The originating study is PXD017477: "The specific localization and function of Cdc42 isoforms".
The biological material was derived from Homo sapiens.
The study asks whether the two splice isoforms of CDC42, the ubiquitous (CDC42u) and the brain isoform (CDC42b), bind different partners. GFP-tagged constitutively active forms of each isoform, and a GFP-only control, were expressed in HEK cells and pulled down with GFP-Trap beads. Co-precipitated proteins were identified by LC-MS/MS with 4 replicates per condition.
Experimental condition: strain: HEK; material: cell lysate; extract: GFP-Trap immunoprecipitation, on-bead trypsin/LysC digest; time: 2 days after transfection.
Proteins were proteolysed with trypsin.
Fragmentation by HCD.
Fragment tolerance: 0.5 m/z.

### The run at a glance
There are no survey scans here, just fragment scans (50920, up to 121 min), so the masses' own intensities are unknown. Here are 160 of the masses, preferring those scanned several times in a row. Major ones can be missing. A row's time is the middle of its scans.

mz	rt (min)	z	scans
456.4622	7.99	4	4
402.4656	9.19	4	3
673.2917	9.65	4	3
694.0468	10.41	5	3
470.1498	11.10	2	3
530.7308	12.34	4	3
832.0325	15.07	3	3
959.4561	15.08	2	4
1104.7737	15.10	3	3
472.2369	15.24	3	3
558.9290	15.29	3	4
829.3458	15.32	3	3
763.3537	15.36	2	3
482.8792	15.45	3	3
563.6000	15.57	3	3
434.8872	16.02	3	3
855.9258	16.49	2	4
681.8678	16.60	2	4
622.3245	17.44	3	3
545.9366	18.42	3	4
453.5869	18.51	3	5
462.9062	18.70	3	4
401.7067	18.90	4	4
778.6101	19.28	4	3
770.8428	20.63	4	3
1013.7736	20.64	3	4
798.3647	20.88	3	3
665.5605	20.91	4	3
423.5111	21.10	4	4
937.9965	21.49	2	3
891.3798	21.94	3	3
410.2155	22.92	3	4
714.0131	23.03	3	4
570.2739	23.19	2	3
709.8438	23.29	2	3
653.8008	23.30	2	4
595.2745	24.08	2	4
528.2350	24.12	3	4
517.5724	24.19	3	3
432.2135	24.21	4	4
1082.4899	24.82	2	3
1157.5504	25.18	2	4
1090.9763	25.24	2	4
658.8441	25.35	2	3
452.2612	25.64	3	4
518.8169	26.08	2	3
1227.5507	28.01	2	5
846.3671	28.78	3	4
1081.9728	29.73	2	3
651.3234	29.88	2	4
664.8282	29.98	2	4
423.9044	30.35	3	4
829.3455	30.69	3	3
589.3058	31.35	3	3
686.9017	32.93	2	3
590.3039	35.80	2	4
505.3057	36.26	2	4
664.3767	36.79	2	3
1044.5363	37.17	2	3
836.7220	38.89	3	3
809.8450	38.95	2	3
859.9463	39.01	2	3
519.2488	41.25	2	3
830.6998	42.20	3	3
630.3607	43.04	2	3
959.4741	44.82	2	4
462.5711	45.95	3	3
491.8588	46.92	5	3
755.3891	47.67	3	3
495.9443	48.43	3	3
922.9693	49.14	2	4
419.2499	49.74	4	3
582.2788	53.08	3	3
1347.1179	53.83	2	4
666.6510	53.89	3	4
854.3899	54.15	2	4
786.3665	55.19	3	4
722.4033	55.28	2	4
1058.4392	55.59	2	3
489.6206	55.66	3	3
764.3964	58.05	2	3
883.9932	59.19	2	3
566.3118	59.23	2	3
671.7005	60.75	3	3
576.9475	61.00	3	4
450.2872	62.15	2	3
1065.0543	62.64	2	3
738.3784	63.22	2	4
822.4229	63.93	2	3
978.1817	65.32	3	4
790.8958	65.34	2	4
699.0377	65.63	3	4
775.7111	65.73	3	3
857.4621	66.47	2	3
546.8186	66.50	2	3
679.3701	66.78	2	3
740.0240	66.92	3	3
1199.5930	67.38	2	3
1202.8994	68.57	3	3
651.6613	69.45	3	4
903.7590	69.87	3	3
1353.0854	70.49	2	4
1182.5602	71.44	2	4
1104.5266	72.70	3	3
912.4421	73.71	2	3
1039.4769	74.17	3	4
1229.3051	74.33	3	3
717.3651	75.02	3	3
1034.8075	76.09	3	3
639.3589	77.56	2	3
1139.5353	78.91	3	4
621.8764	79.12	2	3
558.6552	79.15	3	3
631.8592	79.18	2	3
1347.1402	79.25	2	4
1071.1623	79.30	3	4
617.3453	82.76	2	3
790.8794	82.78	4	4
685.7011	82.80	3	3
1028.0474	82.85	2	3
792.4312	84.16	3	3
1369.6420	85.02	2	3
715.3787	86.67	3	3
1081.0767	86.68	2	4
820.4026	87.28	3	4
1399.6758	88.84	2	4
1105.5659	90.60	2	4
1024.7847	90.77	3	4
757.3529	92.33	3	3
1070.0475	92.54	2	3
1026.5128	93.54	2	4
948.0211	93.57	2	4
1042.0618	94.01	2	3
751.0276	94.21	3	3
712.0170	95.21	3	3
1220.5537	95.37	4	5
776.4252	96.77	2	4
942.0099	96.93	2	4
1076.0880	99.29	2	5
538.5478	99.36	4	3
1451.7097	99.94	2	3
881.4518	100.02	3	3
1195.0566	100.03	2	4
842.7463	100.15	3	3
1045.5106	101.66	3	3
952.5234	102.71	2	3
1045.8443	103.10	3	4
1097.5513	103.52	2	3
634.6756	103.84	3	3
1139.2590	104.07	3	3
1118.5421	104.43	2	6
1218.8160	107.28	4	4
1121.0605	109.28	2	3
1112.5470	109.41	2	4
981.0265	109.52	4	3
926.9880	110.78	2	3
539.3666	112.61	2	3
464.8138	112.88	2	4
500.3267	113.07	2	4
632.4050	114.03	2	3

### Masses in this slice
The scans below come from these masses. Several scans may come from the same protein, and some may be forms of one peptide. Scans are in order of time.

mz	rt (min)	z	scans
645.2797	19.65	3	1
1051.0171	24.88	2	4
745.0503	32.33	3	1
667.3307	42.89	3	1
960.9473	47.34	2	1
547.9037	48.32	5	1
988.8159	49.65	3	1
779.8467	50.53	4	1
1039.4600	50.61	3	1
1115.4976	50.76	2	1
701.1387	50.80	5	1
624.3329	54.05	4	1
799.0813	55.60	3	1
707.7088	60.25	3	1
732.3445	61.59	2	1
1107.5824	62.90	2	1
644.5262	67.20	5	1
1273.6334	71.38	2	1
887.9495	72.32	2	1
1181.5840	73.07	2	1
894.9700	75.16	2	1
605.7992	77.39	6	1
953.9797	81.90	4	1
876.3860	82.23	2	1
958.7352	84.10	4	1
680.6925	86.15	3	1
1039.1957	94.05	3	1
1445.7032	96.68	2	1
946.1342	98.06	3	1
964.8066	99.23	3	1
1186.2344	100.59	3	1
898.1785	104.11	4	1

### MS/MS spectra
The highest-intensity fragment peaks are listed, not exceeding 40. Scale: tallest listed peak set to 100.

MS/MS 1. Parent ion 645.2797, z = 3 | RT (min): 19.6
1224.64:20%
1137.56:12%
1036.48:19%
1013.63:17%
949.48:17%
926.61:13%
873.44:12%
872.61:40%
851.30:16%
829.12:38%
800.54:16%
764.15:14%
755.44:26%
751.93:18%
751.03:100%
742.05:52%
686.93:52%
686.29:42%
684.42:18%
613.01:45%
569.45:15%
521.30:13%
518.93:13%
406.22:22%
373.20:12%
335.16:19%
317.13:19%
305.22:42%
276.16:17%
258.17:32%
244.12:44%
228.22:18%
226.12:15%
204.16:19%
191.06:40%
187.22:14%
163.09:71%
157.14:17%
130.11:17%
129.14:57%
Peptide call: SCSGVEFSTSGHAYTDTGK
Probability correct: 90%
Lower-ranked matches: none in contention
Peak identities:
m/z 204.16: y2 +GK
m/z 305.22: y3 +T
m/z 521.30: y5 +TD
m/z 684.42: y6 +Y
m/z 755.44: y7 +A
m/z 949.48: y9 +GH
m/z 1036.48: y10 +S
m/z 518.93: y10²⁺
m/z 1137.56: y11 +T
m/z 569.45: y11²⁺
m/z 1224.64: y12 +S
m/z 613.01: y12²⁺
m/z 686.29: y13²⁺ +F
m/z 751.03: y14²⁺ +E
m/z 800.54: y15²⁺ +V
m/z 829.12: y16²⁺ +G
m/z 872.61: y17²⁺ +S
m/z 191.06: b2 +SC
m/z 335.16: b4 +SG
m/z 129.14: y1-H2O
m/z 187.22: y2-NH3
m/z 742.05: y14-H2O²⁺
m/z 317.13: b4-H2O
m/z 163.09: a2
m/z 406.22: a5

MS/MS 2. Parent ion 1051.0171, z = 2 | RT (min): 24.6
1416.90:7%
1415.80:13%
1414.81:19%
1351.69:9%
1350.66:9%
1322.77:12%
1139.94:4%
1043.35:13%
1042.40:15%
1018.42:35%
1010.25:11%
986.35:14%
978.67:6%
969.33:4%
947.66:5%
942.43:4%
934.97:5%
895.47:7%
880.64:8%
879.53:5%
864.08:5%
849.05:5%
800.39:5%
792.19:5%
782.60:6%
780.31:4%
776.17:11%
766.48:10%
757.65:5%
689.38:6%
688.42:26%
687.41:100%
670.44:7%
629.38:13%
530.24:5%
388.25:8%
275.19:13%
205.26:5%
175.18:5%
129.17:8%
Peptide call: unidentified

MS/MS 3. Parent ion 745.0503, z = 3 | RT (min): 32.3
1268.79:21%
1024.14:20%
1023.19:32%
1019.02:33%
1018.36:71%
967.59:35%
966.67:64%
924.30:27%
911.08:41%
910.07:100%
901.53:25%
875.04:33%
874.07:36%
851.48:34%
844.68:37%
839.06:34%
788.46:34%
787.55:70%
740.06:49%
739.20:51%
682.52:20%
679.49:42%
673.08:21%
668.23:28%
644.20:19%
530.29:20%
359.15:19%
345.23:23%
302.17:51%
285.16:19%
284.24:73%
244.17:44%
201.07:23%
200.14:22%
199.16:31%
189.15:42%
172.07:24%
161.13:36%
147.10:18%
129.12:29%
Peptide call: TSLIMNPHASTNGQLSVHTPK
Probability correct: 99%
Lower-ranked matches: none in contention
Peak identities:
m/z 147.10: y1 +K
m/z 244.17: y2 +P
m/z 345.23: y3 +T
m/z 668.23: y6 +SVH
m/z 1268.79: y12
m/z 787.55: y15²⁺ +PHA
m/z 844.68: y16²⁺ +N
m/z 910.07: y17²⁺ +M
m/z 1023.19: y19²⁺ +LI
m/z 682.52: y19³⁺
m/z 189.15: b2 +TS
m/z 302.17: b3 +L
m/z 129.12: y1-H2O
m/z 172.07: b2-NH3
m/z 284.24: b3-H2O
m/z 161.13: a2
m/z 966.67: y9 or y18²⁺

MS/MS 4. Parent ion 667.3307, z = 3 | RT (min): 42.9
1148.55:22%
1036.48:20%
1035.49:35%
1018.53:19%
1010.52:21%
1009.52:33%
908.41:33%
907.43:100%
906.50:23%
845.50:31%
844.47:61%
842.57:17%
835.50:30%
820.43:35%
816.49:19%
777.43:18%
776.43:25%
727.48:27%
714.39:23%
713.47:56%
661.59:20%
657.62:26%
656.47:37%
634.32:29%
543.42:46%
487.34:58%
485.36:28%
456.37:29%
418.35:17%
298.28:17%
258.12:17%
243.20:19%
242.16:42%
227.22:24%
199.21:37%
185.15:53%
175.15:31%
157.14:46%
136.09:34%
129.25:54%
Peptide call: IRITDNMFCAGYKPGEGK
Probability correct: 90%
Lower-ranked matches: none in contention
Peak identities:
m/z 487.34: y5
m/z 835.50: y8 +GYK
m/z 418.35: y8²⁺
m/z 906.50: y9 +A
m/z 1009.52: y10 +C
m/z 713.47: b6
m/z 844.47: b7 +M
m/z 129.25: y1-H2O
m/z 1148.55: b10-NH3
m/z 242.16: a2
m/z 456.37: a4
m/z 816.49: a7
m/z 661.59: precursor-H2O³⁺
m/z 136.09: immonium Y
m/z 714.39: b6 13C
m/z 845.50: b7 13C
m/z 1010.52: y10 13C

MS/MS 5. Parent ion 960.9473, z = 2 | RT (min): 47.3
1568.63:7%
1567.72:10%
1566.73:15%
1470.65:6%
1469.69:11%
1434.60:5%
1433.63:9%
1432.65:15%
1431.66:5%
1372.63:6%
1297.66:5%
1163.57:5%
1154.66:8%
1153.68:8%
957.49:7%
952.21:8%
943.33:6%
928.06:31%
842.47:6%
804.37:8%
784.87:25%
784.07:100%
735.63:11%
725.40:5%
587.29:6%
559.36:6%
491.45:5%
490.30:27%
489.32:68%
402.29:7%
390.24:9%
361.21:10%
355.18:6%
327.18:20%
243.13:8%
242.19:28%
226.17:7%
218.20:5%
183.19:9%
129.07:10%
Peptide call: SGPLPPGGWDDSHLDSAGR
Probability correct: 90%
Lower-ranked matches: none in contention
Peak identities:
m/z 390.24: y4
m/z 842.47: y8
m/z 957.49: y9 +D
m/z 1372.63: y13
m/z 1469.69: y14 +P
m/z 735.63: y14²⁺
m/z 1566.73: y15 +P
m/z 784.07: y15²⁺
m/z 242.19: b3 +SGP
m/z 355.18: b4 +L
m/z 1297.66: y12-H2O
m/z 327.18: a4
m/z 952.21: precursor-H2O²⁺
m/z 1470.65: y14 13C
m/z 1567.72: y15 13C

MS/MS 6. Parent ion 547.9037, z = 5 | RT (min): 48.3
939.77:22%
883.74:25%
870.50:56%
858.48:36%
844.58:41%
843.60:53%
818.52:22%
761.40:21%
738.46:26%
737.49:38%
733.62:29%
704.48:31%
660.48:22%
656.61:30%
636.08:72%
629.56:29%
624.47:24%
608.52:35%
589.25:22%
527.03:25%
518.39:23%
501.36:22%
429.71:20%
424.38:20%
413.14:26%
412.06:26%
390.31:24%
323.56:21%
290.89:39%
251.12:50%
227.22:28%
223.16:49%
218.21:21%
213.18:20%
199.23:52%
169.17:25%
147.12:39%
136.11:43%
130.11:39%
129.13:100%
Peptide call: LKRPIELSDYIHPVCLPDKQTAAK
Probability correct: 90%
Lower-ranked matches: none in contention
Peak identities:
m/z 147.12: y1 +K
m/z 218.21: y2 +A
m/z 390.31: y4 +TA
m/z 518.39: y5 +Q
m/z 761.40: y7 +DK
m/z 858.48: y8 +P
m/z 429.71: y8²⁺
m/z 636.08: y12²⁺
m/z 424.38: y12³⁺
m/z 704.48: y13²⁺ +H
m/z 737.49: b6
m/z 527.03: b9²⁺ +LSD
m/z 733.62: b12²⁺ +YIH
m/z 589.25: b15³⁺ +PVC
m/z 939.77: b16²⁺ +L
m/z 129.13: y1-H2O
m/z 501.36: y5-NH3
m/z 608.52: b5 or b10²⁺
m/z 629.56: y17³⁺ or y6-NH3
m/z 136.11: immonium Y

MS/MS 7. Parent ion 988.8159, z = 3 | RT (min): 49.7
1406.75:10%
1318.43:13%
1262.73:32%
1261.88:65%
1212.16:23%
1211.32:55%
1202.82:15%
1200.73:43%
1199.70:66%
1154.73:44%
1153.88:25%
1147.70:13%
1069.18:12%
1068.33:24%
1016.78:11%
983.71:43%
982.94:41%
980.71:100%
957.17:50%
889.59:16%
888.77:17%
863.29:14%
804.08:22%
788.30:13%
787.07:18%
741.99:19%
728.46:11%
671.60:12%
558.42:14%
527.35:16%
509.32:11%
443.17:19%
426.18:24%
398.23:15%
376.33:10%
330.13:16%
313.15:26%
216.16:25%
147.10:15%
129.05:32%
Peptide call: QSNLTNGDCVASSDGTSKPSSSLAVAAQLR
Probability correct: 90%
Lower-ranked matches: none in contention
Peak identities:
m/z 558.42: y5
m/z 728.46: y7 +AV
m/z 1199.70: y12
m/z 787.07: y16²⁺
m/z 1016.78: y21²⁺
m/z 1068.33: y22²⁺ +C
m/z 1153.88: y24²⁺ +GD
m/z 1211.32: y25²⁺ +N
m/z 1261.88: y26²⁺ +T
m/z 1318.43: y27²⁺ +L
m/z 216.16: b2 +QS
m/z 330.13: b3 +N
m/z 443.17: b4 +L
m/z 1154.73: b24²⁺
m/z 398.23: y3-H2O
m/z 313.15: b3-NH3
m/z 426.18: b4-NH3
m/z 527.35: b5-NH3
m/z 982.94: precursor-H2O³⁺
m/z 1200.73: y12 13C

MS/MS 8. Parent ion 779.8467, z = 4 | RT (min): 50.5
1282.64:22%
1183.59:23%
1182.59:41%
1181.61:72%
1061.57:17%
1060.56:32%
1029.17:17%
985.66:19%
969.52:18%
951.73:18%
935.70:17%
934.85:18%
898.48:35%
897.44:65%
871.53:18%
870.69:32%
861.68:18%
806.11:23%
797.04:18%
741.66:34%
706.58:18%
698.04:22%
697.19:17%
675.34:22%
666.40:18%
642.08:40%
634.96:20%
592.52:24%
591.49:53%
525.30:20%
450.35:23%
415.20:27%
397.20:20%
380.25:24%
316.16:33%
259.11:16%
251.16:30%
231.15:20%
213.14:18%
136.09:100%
Peptide call: IHELSSDDYSTEEEAQTPDCSITDFRK
Probability correct: 90%
Lower-ranked matches: none in contention
Peak identities:
m/z 450.35: y3 +FRK
m/z 666.40: y5 +TD
m/z 969.52: y8 +CSI
m/z 1181.61: y10 +PD
m/z 591.49: y10²⁺
m/z 1282.64: y11 +T
m/z 642.08: y11²⁺
m/z 741.66: y13²⁺ +AQ
m/z 806.11: y14²⁺ +E
m/z 870.69: y15²⁺ +E
m/z 934.85: y16²⁺ +E
m/z 985.66: y17²⁺ +T
m/z 1029.17: y18²⁺ +S
m/z 251.16: b2 +IH
m/z 380.25: b3 +E
m/z 897.44: b8
m/z 1060.56: b9 +Y
m/z 797.04: y14-H2O²⁺
m/z 861.68: y15-H2O²⁺
m/z 136.09: immonium Y
m/z 898.48: b8 13C
m/z 1061.57: b9 13C
m/z 1182.59: y10 13C

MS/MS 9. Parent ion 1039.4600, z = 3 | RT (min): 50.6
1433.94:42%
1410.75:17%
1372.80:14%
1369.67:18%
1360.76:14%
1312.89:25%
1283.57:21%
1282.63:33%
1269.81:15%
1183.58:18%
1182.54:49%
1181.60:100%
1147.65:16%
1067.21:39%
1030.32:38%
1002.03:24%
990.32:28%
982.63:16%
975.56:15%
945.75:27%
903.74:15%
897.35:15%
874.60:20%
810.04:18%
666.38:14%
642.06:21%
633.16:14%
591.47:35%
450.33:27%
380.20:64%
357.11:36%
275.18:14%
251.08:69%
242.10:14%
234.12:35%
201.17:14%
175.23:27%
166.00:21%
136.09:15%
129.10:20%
The same neutral mass as scan 8, in a different charge state and at about the same time. The peaks in common include that scan's b3, b8, y3, y5, y10, y10²⁺, y11 and y11²⁺.
Peptide call: IHELSSDDYSTEEEAQTPDCSITDFRK
Probability correct: 90%
Lower-ranked matches: none in contention
Peak identities:
m/z 450.33: y3 +FRK
m/z 666.38: y5 +TD
m/z 1181.60: y10
m/z 591.47: y10²⁺
m/z 1282.63: y11 +T
m/z 642.06: y11²⁺
m/z 1410.75: y12 +Q
m/z 1312.89: y23²⁺
m/z 1433.94: y25²⁺ +EL
m/z 1002.03: y26³⁺ +H
m/z 251.08: b2 +IH
m/z 380.20: b3 +E
m/z 897.35: b8
m/z 1147.65: b10 +YS
m/z 129.10: y1-H2O
m/z 136.09: immonium Y
m/z 1182.54: y10 13C
m/z 1283.57: y11 13C

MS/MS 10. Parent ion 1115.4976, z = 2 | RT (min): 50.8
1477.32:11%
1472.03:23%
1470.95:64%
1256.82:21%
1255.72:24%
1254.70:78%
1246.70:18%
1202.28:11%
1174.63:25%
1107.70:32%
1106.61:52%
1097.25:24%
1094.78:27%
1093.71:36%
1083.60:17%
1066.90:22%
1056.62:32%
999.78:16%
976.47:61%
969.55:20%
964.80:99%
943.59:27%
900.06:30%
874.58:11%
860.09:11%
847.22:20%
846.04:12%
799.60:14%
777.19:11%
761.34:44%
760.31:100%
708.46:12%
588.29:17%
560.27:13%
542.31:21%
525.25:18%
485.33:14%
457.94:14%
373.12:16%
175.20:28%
Peptide call: [+42.0106]-MEERGDSEPTPGCSGLGPGGVR
Probability correct: 90%
Lower-ranked matches: none in contention
Peak identities:
m/z 175.20: y1 +R
m/z 485.33: y5
m/z 542.31: y6 +G
m/z 799.60: y9 +SGL
m/z 1056.62: y12 +PGC
m/z 1254.70: y14 +PT
m/z 1470.95: y16 +SE
m/z 900.06: y19²⁺ +RGD
m/z 964.80: y20²⁺ +E
m/z 588.29: b4
m/z 760.31: b6 +GD
m/z 847.22: b7 +S
m/z 976.47: b8 +E
m/z 1174.63: b10 +PT
m/z 525.25: y6-NH3
m/z 560.27: a4
m/z 1106.61: precursor-H2O²⁺
m/z 761.34: b6 13C
m/z 1255.72: y14 13C
m/z 1472.03: y16 13C

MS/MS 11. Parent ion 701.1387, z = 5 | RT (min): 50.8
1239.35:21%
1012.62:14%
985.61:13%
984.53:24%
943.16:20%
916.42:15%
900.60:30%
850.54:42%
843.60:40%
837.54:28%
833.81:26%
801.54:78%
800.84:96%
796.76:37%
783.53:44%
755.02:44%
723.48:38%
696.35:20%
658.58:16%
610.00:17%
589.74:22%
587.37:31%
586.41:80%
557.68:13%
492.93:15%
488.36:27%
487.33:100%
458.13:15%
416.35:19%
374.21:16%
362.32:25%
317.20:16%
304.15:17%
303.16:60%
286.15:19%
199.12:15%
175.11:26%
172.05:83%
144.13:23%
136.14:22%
Peptide call: NGMAIIRPPGHHAQHSLMDGYCMFNHVAVAAR
Probability correct: 90%
Lower-ranked matches: none in contention
Peak identities:
m/z 175.11: y1 +R
m/z 317.20: y3 +AA
m/z 416.35: y4 +V
m/z 487.33: y5 +A
m/z 586.41: y6 +V
m/z 723.48: y7 +H
m/z 362.32: y7²⁺
m/z 837.54: y8 +N
m/z 984.53: y9 +F
m/z 492.93: y9²⁺
m/z 610.00: y11²⁺ +CM
m/z 943.16: y17²⁺
m/z 916.42: y25³⁺
m/z 172.05: b2 +NG
m/z 303.16: b3 +M
m/z 374.21: b4 +A
m/z 796.76: b22³⁺
m/z 286.15: b3-NH3
m/z 900.60: b17-H2O²⁺
m/z 144.13: a2
m/z 136.14: immonium Y
m/z 488.36: y5 13C
m/z 587.37: y6 13C
m/z 985.61: y9 13C

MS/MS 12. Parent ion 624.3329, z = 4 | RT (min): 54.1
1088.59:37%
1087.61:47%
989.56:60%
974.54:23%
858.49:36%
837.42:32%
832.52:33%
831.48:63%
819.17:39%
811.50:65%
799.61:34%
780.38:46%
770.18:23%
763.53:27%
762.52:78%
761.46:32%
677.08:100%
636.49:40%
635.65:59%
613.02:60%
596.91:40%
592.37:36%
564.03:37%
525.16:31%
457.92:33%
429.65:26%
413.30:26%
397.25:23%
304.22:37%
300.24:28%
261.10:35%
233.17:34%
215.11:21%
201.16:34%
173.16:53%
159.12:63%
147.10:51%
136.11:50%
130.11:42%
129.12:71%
Compared with scan 6, the neutral mass is about 241.18 Da lighter. The peaks in common include scan 6's y1, y7, y8 and y8²⁺. Moved by the same mass, divided by the ion's charge: that scan's b12²⁺ to 613.02 (b10²⁺ here), b16²⁺ to 819.17 (b14²⁺ here).
Peptide call: RPIELSDYIHPVCLPDKQTAAK
Probability correct: 90%
Lower-ranked matches: none in contention
Peak identities:
m/z 147.10: y1 +K
m/z 761.46: y7
m/z 858.49: y8 +P
m/z 429.65: y8²⁺
m/z 780.38: y21³⁺
m/z 811.50: b7
m/z 974.54: b8 +Y
m/z 1087.61: b9 +I
m/z 613.02: b10²⁺ +H
m/z 762.52: b13²⁺ +PVC
m/z 819.17: b14²⁺ +L
m/z 397.25: b7-H2O²⁺
m/z 129.12: a1 or y1-H2O
m/z 136.11: immonium Y
m/z 1088.59: b9 13C

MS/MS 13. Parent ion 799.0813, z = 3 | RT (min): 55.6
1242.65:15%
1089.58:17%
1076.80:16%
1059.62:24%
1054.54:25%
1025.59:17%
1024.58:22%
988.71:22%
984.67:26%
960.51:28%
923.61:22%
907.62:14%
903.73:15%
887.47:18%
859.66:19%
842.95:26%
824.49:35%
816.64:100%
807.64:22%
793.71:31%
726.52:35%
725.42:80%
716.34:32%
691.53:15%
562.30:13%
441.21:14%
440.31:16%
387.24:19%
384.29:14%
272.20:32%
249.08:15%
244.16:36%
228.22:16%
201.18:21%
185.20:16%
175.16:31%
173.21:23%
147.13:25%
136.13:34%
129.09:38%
Peptide call: SSSGTGLSSPPLATQTVVPLQHCK
Probability correct: 90%
Lower-ranked matches: none in contention
Peak identities:
m/z 147.13: y1 +K
m/z 387.24: y3 +HC
m/z 725.42: y6 +PLQ
m/z 824.49: y7 +V
m/z 923.61: y8 +V
m/z 1024.58: y9 +T
m/z 816.64: y15²⁺
m/z 903.73: y17²⁺ +SS
m/z 960.51: y18²⁺ +L
m/z 988.71: y19²⁺ +G
m/z 175.16: b2 +SS
m/z 129.09: y1-H2O
m/z 807.64: y15-H2O²⁺
m/z 244.16: b3-H2O
m/z 562.30: a7
m/z 726.52: y6 13C
m/z 1025.59: y9 13C

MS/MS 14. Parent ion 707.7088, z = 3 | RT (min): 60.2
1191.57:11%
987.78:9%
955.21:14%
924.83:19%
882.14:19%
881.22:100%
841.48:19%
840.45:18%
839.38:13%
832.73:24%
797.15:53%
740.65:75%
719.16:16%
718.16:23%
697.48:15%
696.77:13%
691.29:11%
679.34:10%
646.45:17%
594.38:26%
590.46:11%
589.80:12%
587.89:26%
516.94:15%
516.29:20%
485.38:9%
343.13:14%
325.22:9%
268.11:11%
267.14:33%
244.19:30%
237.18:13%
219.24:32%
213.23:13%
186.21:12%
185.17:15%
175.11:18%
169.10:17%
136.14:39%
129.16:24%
Peptide call: EGSSPALSTLFPPPRAPGSPR
Probability correct: 99%
Lower-ranked matches: none in contention
Peak identities:
m/z 175.11: y1 +R
m/z 516.29: y10²⁺
m/z 589.80: y11²⁺ +F
m/z 646.45: y12²⁺ +L
m/z 696.77: y13²⁺ +T
m/z 797.15: y15²⁺ +LS
m/z 832.73: y16²⁺ +A
m/z 881.22: y17²⁺ +P
m/z 587.89: y17³⁺
m/z 924.83: y18²⁺ +S
m/z 594.38: b12²⁺
m/z 691.29: b14²⁺ +PP
m/z 987.78: y20-H2O²⁺
m/z 169.10: b2-H2O
m/z 343.13: b4-H2O
m/z 740.65: y14²⁺ or y7

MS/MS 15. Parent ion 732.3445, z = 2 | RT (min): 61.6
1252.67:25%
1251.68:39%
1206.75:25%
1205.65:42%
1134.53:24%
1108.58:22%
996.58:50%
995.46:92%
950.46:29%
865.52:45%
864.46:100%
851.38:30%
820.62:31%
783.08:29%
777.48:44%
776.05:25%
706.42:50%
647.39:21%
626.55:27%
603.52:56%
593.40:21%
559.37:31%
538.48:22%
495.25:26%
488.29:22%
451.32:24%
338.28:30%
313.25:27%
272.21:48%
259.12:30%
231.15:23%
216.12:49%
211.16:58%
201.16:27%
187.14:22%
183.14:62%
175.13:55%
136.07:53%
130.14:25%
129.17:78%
Peptide call: EEPLMSAFASEPR
Probability correct: 99%
Lower-ranked matches: none in contention
Peak identities:
m/z 175.13: y1 +R
m/z 272.21: y2 +P
m/z 488.29: y4 +SE
m/z 559.37: y5 +A
m/z 706.42: y6 +F
m/z 777.48: y7 +A
m/z 864.46: y8 +S
m/z 995.46: y9 +M
m/z 1108.58: y10 +L
m/z 1205.65: y11 +P
m/z 603.52: y11²⁺
m/z 259.12: b2 +EE
m/z 338.28: b3-H2O
m/z 451.32: b4-H2O
m/z 231.15: a2
m/z 865.52: y8 13C
m/z 996.58: y9 13C
m/z 1206.75: y11 13C

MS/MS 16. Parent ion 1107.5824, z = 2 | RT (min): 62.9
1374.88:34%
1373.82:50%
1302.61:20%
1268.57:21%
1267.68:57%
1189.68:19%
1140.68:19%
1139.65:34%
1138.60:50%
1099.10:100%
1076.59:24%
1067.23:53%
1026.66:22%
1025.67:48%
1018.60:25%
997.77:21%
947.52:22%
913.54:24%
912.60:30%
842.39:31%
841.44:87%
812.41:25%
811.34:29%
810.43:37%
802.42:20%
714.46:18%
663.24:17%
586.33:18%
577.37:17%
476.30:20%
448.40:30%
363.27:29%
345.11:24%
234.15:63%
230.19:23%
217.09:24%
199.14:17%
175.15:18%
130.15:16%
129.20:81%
Peptide call: VVERELDALLEQQNTIESK
Probability correct: 99%
Lower-ranked matches: none in contention
Peak identities:
m/z 234.15: y2 +SK
m/z 363.27: y3 +E
m/z 476.30: y4 +I
m/z 577.37: y5 +T
m/z 947.52: y8 +QQN
m/z 1076.59: y9 +E
m/z 1189.68: y10 +L
m/z 1302.61: y11 +L
m/z 1373.82: y12 +A
m/z 199.14: b2 +VV
m/z 841.44: b7
m/z 912.60: b8 +A
m/z 1025.67: b9 +L
m/z 1138.60: b10 +L
m/z 1267.68: b11 +E
m/z 129.20: y1-H2O
m/z 217.09: y2-NH3
m/z 345.11: y3-H2O
m/z 802.42: y7-NH3
m/z 586.33: y10-H2O²⁺
m/z 842.39: b7 13C
m/z 1026.66: b9 13C
m/z 1139.65: b10 13C
m/z 1268.57: b11 13C
m/z 1374.88: y12 13C

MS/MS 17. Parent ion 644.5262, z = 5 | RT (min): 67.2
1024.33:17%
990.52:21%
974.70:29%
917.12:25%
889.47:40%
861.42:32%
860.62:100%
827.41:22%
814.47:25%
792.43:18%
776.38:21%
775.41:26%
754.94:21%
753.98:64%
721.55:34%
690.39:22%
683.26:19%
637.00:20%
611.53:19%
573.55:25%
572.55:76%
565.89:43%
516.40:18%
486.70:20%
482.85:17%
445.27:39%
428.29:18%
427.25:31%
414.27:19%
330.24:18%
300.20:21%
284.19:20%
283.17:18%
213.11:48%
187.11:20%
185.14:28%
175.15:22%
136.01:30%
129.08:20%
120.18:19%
Peptide call: FSLQGELLAPDVDLPTHLGLHHHGEEAER via the M+1 peak
Probability correct: 85%
Lower-ranked matches: none in contention
Peak identities:
m/z 175.15: y1 +R
m/z 690.39: y6
m/z 827.41: y7 +H
m/z 414.27: y7²⁺
m/z 482.85: y8²⁺ +H
m/z 860.62: y15²⁺
m/z 917.12: y16²⁺ +L
m/z 974.70: y17²⁺ +D
m/z 683.26: y18³⁺ +V
m/z 721.55: y19³⁺ +D
m/z 753.98: y20³⁺ +P
m/z 775.41: b7
m/z 330.24: b3-H2O
m/z 1024.33: y18²⁺ or y28³⁺
m/z 120.18: immonium F

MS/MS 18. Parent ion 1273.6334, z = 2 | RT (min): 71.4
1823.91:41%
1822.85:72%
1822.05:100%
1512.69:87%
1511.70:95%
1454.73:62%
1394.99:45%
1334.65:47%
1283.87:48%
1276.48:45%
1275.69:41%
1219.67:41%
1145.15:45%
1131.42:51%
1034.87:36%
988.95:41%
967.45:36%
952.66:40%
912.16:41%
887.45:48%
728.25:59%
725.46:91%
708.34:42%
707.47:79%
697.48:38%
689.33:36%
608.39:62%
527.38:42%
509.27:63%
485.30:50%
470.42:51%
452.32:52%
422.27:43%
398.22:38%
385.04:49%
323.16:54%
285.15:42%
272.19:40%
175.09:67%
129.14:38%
Peptide call: GPSVGEVVPNVGPPEGAVTCETPTPR
Probability correct: 90%
Lower-ranked matches: none in contention
Peak identities:
m/z 175.09: y1 +R
m/z 272.19: y2 +P
m/z 470.42: y4 +PT
m/z 1131.42: y11
m/z 1454.73: y14 +PPE
m/z 728.25: y14²⁺
m/z 1511.70: y15 +G
m/z 1822.05: y18 +PNV
m/z 398.22: b5
m/z 527.38: b6 +E
m/z 725.46: b8 +VV
m/z 323.16: b4-H2O
m/z 509.27: b6-H2O
m/z 608.39: b7-H2O
m/z 707.47: b8-H2O
m/z 697.48: a8
m/z 708.34: b8-H2O 13C
m/z 1512.69: y15 13C
m/z 1822.85: y18 13C

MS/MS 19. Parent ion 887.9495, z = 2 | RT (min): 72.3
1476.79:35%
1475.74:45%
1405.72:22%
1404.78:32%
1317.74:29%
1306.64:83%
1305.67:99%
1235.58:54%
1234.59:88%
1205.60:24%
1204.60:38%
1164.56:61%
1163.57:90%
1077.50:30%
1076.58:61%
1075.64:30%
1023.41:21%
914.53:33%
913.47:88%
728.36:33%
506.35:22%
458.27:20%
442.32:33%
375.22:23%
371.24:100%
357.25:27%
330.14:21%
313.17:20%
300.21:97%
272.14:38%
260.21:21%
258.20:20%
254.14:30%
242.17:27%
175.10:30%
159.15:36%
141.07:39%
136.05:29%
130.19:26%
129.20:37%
Peptide call: LWAVAASYGQGGYLYR
Probability correct: 99%
Lower-ranked matches: none in contention
Peak identities:
m/z 175.10: y1 +R
m/z 728.36: y6
m/z 913.47: y8 +GQ
m/z 1076.58: y9 +Y
m/z 1163.57: y10 +S
m/z 1234.59: y11 +A
m/z 1305.67: y12 +A
m/z 1404.78: y13 +V
m/z 1475.74: y14 +A
m/z 300.21: b2 +LW
m/z 371.24: b3 +A
m/z 272.14: a2
m/z 442.32: a4
m/z 136.05: immonium Y
m/z 159.15: immonium W
m/z 914.53: y8 13C
m/z 1077.50: y9 13C
m/z 1164.56: y10 13C
m/z 1235.58: y11 13C
m/z 1306.64: y12 13C
m/z 1405.72: y13 13C
m/z 1476.79: y14 13C

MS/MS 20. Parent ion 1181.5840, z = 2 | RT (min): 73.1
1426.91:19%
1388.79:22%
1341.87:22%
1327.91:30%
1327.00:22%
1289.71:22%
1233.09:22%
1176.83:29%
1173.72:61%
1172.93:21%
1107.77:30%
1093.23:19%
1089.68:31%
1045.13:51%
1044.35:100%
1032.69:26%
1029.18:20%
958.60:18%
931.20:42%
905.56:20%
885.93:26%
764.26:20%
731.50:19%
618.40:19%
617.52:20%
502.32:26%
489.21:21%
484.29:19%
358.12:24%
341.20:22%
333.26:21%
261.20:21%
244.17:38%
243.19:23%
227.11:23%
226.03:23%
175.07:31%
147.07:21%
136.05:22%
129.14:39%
Peptide call: LLGSMPENAQIDDDVFDKINK
Probability correct: 90%
Lower-ranked matches: none in contention
Peak identities:
m/z 147.07: y1 +K
m/z 261.20: y2 +N
m/z 617.52: y5 +DKI
m/z 764.26: y6 +F
m/z 931.20: y16²⁺
m/z 129.14: y1-H2O
m/z 243.19: y2-H2O
m/z 244.17: y2-NH3
m/z 484.29: b5-H2O or y4-H2O
m/z 502.32: y4 or b5

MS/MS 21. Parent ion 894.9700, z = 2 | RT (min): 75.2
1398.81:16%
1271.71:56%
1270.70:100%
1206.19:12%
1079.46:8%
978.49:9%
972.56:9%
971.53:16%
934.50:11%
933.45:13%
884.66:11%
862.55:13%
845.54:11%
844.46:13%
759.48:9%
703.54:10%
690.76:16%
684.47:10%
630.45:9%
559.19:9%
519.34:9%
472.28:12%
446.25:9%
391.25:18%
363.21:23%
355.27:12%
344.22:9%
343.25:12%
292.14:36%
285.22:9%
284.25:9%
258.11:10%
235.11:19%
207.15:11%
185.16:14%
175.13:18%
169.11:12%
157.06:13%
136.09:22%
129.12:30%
Peptide call: SFGVQPCVSTVLVEPAR
Probability correct: 90%
Lower-ranked matches: none in contention
Peak identities:
m/z 175.13: y1 +R
m/z 343.25: y3 +PA
m/z 472.28: y4 +E
m/z 684.47: y6 +LV
m/z 884.66: y8 +TV
m/z 971.53: y9 +S
m/z 1270.70: y12 +PCV
m/z 1398.81: y13 +Q
m/z 235.11: b2 +SF
m/z 292.14: b3 +G
m/z 391.25: b4 +V
m/z 519.34: b5 +Q
m/z 157.06: y1-H2O
m/z 207.15: a2
m/z 363.21: a4
m/z 978.49: a10
m/z 972.56: y9 13C
m/z 1271.71: y12 13C

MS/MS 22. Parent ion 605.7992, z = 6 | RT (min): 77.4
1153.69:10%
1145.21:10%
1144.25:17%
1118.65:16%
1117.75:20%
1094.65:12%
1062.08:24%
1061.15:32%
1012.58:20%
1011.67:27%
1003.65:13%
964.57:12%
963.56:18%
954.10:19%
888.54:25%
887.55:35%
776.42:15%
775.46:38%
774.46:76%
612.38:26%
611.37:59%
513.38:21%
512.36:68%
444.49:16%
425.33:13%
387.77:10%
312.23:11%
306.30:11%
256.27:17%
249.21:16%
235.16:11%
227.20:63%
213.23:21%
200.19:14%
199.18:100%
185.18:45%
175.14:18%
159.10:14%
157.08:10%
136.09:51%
Peptide call: ILIVDWDVHHGNGTQHMFEDDPSVLYVSLHR
Probability correct: 90%
Lower-ranked matches: none in contention
Peak identities:
m/z 175.14: y1 +R
m/z 312.23: y2 +H
m/z 425.33: y3 +L
m/z 213.23: y3²⁺
m/z 512.36: y4 +S
m/z 611.37: y5 +V
m/z 306.30: y5²⁺
m/z 774.46: y6 +Y
m/z 387.77: y6²⁺
m/z 887.55: y7 +L
m/z 444.49: y7²⁺
m/z 227.20: b2 +IL
m/z 1153.69: y10-NH3
m/z 199.18: a2
m/z 157.08: y1-H2O or y2²⁺
m/z 136.09: immonium Y
m/z 159.10: immonium W
m/z 513.38: y4 13C
m/z 612.38: y5 13C
m/z 775.46: y6 13C
m/z 888.54: y7 13C

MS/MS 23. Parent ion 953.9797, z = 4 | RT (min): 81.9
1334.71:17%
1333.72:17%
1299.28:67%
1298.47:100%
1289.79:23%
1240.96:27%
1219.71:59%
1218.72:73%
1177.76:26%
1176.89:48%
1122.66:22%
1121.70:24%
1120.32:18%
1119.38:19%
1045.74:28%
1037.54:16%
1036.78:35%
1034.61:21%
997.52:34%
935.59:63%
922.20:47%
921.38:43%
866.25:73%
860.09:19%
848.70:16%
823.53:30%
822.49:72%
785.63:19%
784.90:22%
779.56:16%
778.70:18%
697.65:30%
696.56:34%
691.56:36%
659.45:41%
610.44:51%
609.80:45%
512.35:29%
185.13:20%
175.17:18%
Peptide call: RVLIVDWDVHHGQGTQFTFDQDPSVLYFSIHR
Probability correct: 99%
Lower-ranked matches: none in contention
Peak identities:
m/z 175.17: y1 +R
m/z 512.35: y4 +SIH
m/z 659.45: y5 +F
m/z 822.49: y6 +Y
m/z 935.59: y7 +L
m/z 1034.61: y8 +V
m/z 1121.70: y9 +S
m/z 1218.72: y10 +P
m/z 1333.72: y11 +D
m/z 185.13: b3²⁺ +RVL
m/z 696.56: b6 +IVD
m/z 997.52: b8 +WD
m/z 778.70: b13²⁺
m/z 921.38: b16²⁺ +GTQ
m/z 1045.74: b18²⁺ +FT
m/z 1119.38: b19²⁺ +F
m/z 1176.89: b20²⁺ +D
m/z 784.90: b20³⁺
m/z 1240.96: b21²⁺ +Q
m/z 1298.47: b22²⁺ +D
m/z 866.25: b22³⁺
m/z 848.70: b15-H2O²⁺
m/z 1036.78: b18-H2O²⁺
m/z 823.53: y6 13C
m/z 1122.66: y9 13C
m/z 1219.71: y10 13C
m/z 1334.71: y11 13C

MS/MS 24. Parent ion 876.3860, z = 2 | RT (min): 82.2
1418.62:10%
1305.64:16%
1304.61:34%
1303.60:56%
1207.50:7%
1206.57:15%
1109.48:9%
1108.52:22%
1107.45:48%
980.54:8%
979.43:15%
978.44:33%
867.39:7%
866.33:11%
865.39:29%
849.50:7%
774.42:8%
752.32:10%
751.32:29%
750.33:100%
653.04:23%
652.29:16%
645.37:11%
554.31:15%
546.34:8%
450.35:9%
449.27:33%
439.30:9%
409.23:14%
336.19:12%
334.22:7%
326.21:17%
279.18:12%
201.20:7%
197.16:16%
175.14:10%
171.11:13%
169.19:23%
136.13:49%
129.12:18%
Peptide call: LGYDPVELDPEDMCR
Probability correct: 90%
Lower-ranked matches: none in contention
Peak identities:
m/z 175.14: y1 +R
m/z 409.23: y3 +MC
m/z 750.33: y6 +PED
m/z 865.39: y7 +D
m/z 978.44: y8 +L
m/z 1107.45: y9 +E
m/z 554.31: y9²⁺
m/z 1206.57: y10 +V
m/z 1303.60: y11 +P
m/z 652.29: y11²⁺
m/z 1418.62: y12 +D
m/z 171.11: b2 +LG
m/z 334.22: b3 +Y
m/z 449.27: b4 +D
m/z 546.34: b5 +P
m/z 645.37: b6 +V
m/z 774.42: b7 +E
m/z 136.13: immonium Y
m/z 450.35: b4 13C
m/z 751.32: y6 13C
m/z 866.33: y7 13C
m/z 979.43: y8 13C
m/z 1108.52: y9 13C
m/z 1207.50: y10 13C
m/z 1304.61: y11 13C

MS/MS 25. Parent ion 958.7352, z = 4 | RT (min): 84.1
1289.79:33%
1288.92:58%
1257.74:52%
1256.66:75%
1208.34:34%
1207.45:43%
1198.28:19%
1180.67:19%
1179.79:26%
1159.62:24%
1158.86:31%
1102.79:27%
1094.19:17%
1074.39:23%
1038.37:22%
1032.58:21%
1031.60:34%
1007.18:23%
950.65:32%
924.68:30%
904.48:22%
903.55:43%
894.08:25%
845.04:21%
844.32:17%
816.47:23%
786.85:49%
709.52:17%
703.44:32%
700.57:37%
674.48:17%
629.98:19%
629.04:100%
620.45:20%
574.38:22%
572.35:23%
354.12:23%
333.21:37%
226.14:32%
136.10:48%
Peptide call: ASLHYTGESQLTEVLQNLGKDQYPQQSLEQIGTR
Probability correct: 90%
Lower-ranked matches: none in contention
Peak identities:
m/z 333.21: y3 +GTR
m/z 574.38: y5 +QI
m/z 703.44: y6 +E
m/z 816.47: y7 +L
m/z 903.55: y8 +S
m/z 1031.60: y9 +Q
m/z 1256.66: y11 +PQ
m/z 629.04: y11²⁺
m/z 924.68: y16²⁺
m/z 1038.37: y18²⁺ +NL
m/z 1158.86: y20²⁺ +LQ
m/z 572.35: b5
m/z 1074.39: b10
m/z 709.52: b13²⁺ +LTE
m/z 1207.45: b22²⁺
m/z 1288.92: b23²⁺ +Y
m/z 1198.28: b22-H2O²⁺
m/z 136.10: immonium Y
m/z 904.48: y8 13C
m/z 1032.58: y9 13C
m/z 1257.74: y11 13C

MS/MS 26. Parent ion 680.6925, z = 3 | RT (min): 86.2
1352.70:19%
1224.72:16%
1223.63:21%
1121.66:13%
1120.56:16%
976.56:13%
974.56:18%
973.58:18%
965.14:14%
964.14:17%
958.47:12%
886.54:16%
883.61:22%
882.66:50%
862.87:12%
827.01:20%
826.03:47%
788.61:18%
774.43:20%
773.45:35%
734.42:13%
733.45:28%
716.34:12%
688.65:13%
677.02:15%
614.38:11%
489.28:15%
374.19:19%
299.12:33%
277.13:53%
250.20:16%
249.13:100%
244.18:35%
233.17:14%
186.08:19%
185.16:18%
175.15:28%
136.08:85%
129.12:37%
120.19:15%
Peptide call: IYLGQLECFSLGNLDAKR
Probability correct: 90%
Lower-ranked matches: none in contention
Peak identities:
m/z 175.15: y1 +R
m/z 374.19: y3 +AK
m/z 489.28: y4 +D
m/z 716.34: y6 +NL
m/z 773.45: y7 +G
m/z 886.54: y8 +L
m/z 973.58: y9 +S
m/z 1120.56: y10 +F
m/z 1223.63: y11 +C
m/z 1352.70: y12 +E
m/z 677.02: y12²⁺
m/z 733.45: y13²⁺ +L
m/z 826.03: y15²⁺ +GQ
m/z 882.66: y16²⁺ +L
m/z 964.14: y17²⁺ +Y
m/z 277.13: b2 +IY
m/z 788.61: y14-H2O²⁺
m/z 249.13: a2
m/z 120.19: immonium F
m/z 136.08: immonium Y
m/z 774.43: y7 13C
m/z 1121.66: y10 13C
m/z 1224.72: y11 13C

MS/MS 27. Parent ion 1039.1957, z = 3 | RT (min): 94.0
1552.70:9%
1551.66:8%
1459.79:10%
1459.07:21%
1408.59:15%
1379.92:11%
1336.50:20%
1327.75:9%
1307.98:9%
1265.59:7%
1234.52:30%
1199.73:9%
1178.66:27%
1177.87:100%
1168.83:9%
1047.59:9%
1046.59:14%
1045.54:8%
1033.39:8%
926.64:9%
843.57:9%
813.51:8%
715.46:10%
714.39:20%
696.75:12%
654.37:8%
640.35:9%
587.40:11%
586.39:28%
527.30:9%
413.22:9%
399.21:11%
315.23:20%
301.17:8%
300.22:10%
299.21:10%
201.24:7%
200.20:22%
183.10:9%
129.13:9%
Peptide call: AQTGSGFLPSQLLDQNMKDLQASLQEPAK
Probability correct: 90%
Lower-ranked matches: none in contention
Peak identities:
m/z 315.23: y3 +PAK
m/z 843.57: y8
m/z 1199.73: y11 +DLQ
m/z 1177.87: y21²⁺
m/z 1234.52: y22²⁺ +L
m/z 1307.98: y23²⁺ +F
m/z 1336.50: y24²⁺ +G
m/z 1379.92: y25²⁺ +S
m/z 1408.59: y26²⁺ +G
m/z 1459.07: y27²⁺ +T
m/z 200.20: b2 +AQ
m/z 129.13: y1-H2O
m/z 1168.83: y21-H2O²⁺
m/z 183.10: b2-NH3
m/z 1046.59: a11
m/z 1327.75: y12 or b25-H2O²⁺
m/z 1033.39: precursor-H2O³⁺

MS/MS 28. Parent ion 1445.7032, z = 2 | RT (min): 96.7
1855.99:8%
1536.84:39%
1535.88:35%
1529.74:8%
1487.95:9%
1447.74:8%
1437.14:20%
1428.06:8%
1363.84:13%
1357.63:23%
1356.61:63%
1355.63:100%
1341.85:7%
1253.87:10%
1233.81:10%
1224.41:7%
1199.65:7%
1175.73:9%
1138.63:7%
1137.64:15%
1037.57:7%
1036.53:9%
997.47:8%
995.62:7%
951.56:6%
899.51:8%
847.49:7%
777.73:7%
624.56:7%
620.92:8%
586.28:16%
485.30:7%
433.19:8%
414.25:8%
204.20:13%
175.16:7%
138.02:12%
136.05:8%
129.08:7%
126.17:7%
Peptide call: ALAEGVSASLHTLLGDPCPM[+15.9949]LE[-18.0106]SPGAPCR
Probability correct: 20%
Lower-ranked matches: ALAEGVSASLHTLLGDPCPM[+15.9949]LES[-18.0106]PGAPCR (confidence 15%)
Too few site-determining ions to place the modification firmly.
Peak identities under the best match:
m/z 175.16: y1 +R
m/z 1355.63: y13
m/z 1175.73: y23²⁺
m/z 1253.87: y25²⁺ +GV
m/z 899.51: b10
m/z 1036.53: b11 +H
m/z 1137.64: b12 +T
m/z 1363.84: b14 +LL
m/z 1535.88: b16 +GD
m/z 485.30: y5-H2O
m/z 414.25: a5
m/z 1037.57: b11 13C
m/z 1356.61: y13 13C
m/z 1536.84: b16 13C

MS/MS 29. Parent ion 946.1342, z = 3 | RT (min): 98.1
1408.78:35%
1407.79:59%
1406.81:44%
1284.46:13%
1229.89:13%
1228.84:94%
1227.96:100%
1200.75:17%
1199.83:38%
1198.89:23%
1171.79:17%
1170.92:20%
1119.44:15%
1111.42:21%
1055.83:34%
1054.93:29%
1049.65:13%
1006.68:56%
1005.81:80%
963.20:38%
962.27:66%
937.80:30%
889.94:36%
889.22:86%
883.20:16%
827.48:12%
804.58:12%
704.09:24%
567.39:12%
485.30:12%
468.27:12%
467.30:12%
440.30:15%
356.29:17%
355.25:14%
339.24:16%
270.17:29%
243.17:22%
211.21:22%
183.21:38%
Peptide call: GDPLGGCQVSPEGYAHLTHLLMGLASGR
Probability correct: 90%
Lower-ranked matches: none in contention
Peak identities:
m/z 804.58: y8
m/z 962.27: y18²⁺
m/z 1005.81: y19²⁺ +S
m/z 1054.93: y20²⁺ +V
m/z 1119.44: y21²⁺ +Q
m/z 1170.92: y22²⁺ +C
m/z 1198.89: y23²⁺ +G
m/z 1227.96: y24²⁺ +G
m/z 1284.46: y25²⁺ +L
m/z 889.22: y26³⁺ +P
m/z 270.17: b3 +GDP
m/z 440.30: b5 +LG
m/z 827.48: b9
m/z 485.30: y5-H2O
m/z 355.25: a4

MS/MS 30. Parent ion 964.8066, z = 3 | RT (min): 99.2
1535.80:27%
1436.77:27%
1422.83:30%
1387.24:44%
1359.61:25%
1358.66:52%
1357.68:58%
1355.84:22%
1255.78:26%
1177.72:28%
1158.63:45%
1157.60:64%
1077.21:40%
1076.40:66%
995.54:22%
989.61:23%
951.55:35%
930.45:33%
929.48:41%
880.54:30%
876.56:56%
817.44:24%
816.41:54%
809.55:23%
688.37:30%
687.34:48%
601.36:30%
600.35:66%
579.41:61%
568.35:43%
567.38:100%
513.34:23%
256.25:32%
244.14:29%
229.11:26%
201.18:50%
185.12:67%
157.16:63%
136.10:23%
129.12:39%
Peptide call: ALAEGVSASLHTLLGDPCPMLESPGAPCR
Probability correct: 90%
Lower-ranked matches: none in contention
Peak identities:
m/z 600.35: y6
m/z 687.34: y7 +S
m/z 816.41: y8 +E
m/z 929.48: y9 +L
m/z 1157.60: y11 +PM
m/z 579.41: y11²⁺
m/z 1357.68: y13 +PC
m/z 185.12: b2 +AL
m/z 256.25: b3 +A
m/z 1535.80: b16
m/z 513.34: a6
m/z 157.16: a2 or y1-H2O
m/z 601.36: y6 13C
m/z 817.44: y8 13C
m/z 1158.63: y11 13C
m/z 1358.66: y13 13C

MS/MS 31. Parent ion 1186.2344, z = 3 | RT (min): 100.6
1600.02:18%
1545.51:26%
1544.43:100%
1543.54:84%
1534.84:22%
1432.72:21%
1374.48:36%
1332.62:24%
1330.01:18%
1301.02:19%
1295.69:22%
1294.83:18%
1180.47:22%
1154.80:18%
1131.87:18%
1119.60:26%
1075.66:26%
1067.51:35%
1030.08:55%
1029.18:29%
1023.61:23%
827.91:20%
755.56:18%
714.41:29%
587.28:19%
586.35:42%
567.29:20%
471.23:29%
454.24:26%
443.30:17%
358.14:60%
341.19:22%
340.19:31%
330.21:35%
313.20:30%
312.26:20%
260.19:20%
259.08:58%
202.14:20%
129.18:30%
Peptide call: SNGVLPELFQCHGTADELVLHSWAEETNSMLK via the M+1 peak
Probability correct: 75%
Lower-ranked matches: SNGVLPELFQ[+0.9840]CHGTADELVLHSWAEETNSMLK (confidence 10%)
Either deamidation, or the instrument picked a heavier isotope.
Peak identities under the best match:
m/z 260.19: y2 +LK
m/z 1295.69: y11
m/z 1432.72: y12 +H
m/z 1543.54: y27²⁺
m/z 1029.18: y27³⁺
m/z 1600.02: y28²⁺ +L
m/z 202.14: b2 +SN
m/z 259.08: b3 +G
m/z 358.14: b4 +V
m/z 471.23: b5 +L
m/z 129.18: y1-H2O
m/z 454.24: b5-NH3
m/z 443.30: a5

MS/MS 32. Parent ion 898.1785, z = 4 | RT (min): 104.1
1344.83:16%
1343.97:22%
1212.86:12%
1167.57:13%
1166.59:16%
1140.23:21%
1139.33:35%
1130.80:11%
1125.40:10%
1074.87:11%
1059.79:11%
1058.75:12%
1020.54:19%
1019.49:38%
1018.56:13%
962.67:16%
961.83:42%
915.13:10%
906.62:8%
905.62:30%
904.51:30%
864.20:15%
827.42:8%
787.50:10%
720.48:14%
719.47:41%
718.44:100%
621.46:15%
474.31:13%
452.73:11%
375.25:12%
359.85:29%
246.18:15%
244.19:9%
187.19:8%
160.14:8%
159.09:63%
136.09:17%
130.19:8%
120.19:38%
Peptide call: WFEHVQETKPTIMVTYNGDFFDWPFVEAR
Probability correct: 90%
Lower-ranked matches: none in contention
Peak identities:
m/z 246.18: y2 +AR
m/z 375.25: y3 +E
m/z 474.31: y4 +V
m/z 621.46: y5 +F
m/z 718.44: y6 +P
m/z 359.85: y6²⁺
m/z 904.51: y7 +W
m/z 452.73: y7²⁺
m/z 1019.49: y8 +D
m/z 1166.59: y9 +F
m/z 827.42: b6
m/z 864.20: b14²⁺
m/z 1212.86: b20²⁺
m/z 1343.97: b22²⁺ +FD
m/z 1139.33: b19²⁺ or b28³⁺
m/z 120.19: immonium F
m/z 136.09: immonium Y
m/z 159.09: immonium W
m/z 719.47: y6 13C
m/z 1020.54: y8 13C

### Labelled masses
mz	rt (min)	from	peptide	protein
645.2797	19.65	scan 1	SCSGVEFSTSGHAYTDTGK	VDAC3
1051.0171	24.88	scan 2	unknown	-
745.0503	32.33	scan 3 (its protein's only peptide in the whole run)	TSLIMNPHASTNGQLSVHTPK	FOXP1 (rests on one peptide)
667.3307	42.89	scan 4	IRITDNMFCAGYKPGEGK	F2 of Bos taurus, a contaminant
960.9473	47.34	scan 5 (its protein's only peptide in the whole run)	SGPLPPGGWDDSHLDSAGR	SLC33A1 (rests on one peptide)
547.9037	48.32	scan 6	LKRPIELSDYIHPVCLPDKQTAAK	F2 of Bos taurus, a contaminant
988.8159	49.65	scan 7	QSNLTNGDCVASSDGTSKPSSSLAVAAQLR	FBXO30
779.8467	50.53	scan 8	IHELSSDDYSTEEEAQTPDCSITDFRK	TTC17
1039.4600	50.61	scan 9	IHELSSDDYSTEEEAQTPDCSITDFRK	TTC17
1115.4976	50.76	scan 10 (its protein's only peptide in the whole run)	[+42.0106]-MEERGDSEPTPGCSGLGPGGVR	TSEN15 (rests on one peptide)
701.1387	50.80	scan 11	NGMAIIRPPGHHAQHSLMDGYCMFNHVAVAAR	HDAC6
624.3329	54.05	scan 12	RPIELSDYIHPVCLPDKQTAAK	F2 of Bos taurus, a contaminant
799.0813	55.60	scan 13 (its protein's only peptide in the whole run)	SSSGTGLSSPPLATQTVVPLQHCK	TMEM39B (rests on one peptide)
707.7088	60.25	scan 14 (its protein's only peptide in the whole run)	EGSSPALSTLFPPPRAPGSPR	SLC12A9 (rests on one peptide)
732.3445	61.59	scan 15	EEPLMSAFASEPR	RPAP1
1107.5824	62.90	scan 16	VVERELDALLEQQNTIESK	COG4
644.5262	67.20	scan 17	FSLQGELLAPDVDLPTHLGLHHHGEEAER via the M+1 peak	RPAP1
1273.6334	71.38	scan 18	GPSVGEVVPNVGPPEGAVTCETPTPR	RPAP1
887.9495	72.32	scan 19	LWAVAASYGQGGYLYR	RPAP1
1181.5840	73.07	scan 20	LLGSMPENAQIDDDVFDKINK	NCAPG
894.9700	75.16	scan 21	SFGVQPCVSTVLVEPAR	FBXO30
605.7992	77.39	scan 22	ILIVDWDVHHGNGTQHMFEDDPSVLYVSLHR	HDAC6
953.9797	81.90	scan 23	RVLIVDWDVHHGQGTQFTFDQDPSVLYFSIHR	HDAC6
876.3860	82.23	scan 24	LGYDPVELDPEDMCR	POLE
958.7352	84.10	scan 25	ASLHYTGESQLTEVLQNLGKDQYPQQSLEQIGTR	TTC17
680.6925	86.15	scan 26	IYLGQLECFSLGNLDAKR	GMDS
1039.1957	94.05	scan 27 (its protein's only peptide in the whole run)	AQTGSGFLPSQLLDQNMKDLQASLQEPAK	ICA1 (rests on one peptide)
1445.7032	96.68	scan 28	ALAEGVSASLHTLLGDPCPM[+15.9949]LE[-18.0106]SPGAPCR (only a guess)	HDAC6, if the peptide is right
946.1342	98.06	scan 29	GDPLGGCQVSPEGYAHLTHLLMGLASGR	HDAC6
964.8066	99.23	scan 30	ALAEGVSASLHTLLGDPCPMLESPGAPCR	HDAC6
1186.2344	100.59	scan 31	SNGVLPELFQCHGTADELVLHSWAEETNSMLK via the M+1 peak (uncertain)	LYPLAL1
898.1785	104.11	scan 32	WFEHVQETKPTIMVTYNGDFFDWPFVEAR	POLE

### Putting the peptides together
- Scans 4, 6 and 12: 3 peptides of Prothrombin (F2, P00735, Bos taurus), a common contaminant. These scans cover residues 471-494 and 545-562 of its 625 residues.
- Scans 7 and 21: 2 peptides of F-box only protein 30 (FBXO30, Q8TB52). These scans cover residues 309-338 and 586-602 of its 745 residues.
- Scans 8, 9 and 25: 2 peptides of Tetratricopeptide repeat protein 17 (TTC17, Q96AE7). These scans cover residues 533-559 and 970-1003 of its 1141 residues.
- Scans 11, 22, 23, 29 and 30: 5 peptides of Protein deacetylase HDAC6 (HDAC6, Q9UBN7). These scans cover residues 205-236, 246-277, 390-418, 643-673 and 746-773 of its 1215 residues. Scan 28 may belong here too.
- Scans 15, 17, 18 and 19: 4 peptides of RNA polymerase II-associated protein 1 (RPAP1, Q9BWH6). These scans cover residues 166-191, 292-304, 359-387 and 677-692 of its 1393 residues.
- Scans 24 and 32: 2 peptides of DNA polymerase epsilon catalytic subunit A (POLE, Q07864). These scans cover residues 347-375 and 432-446 of its 2286 residues.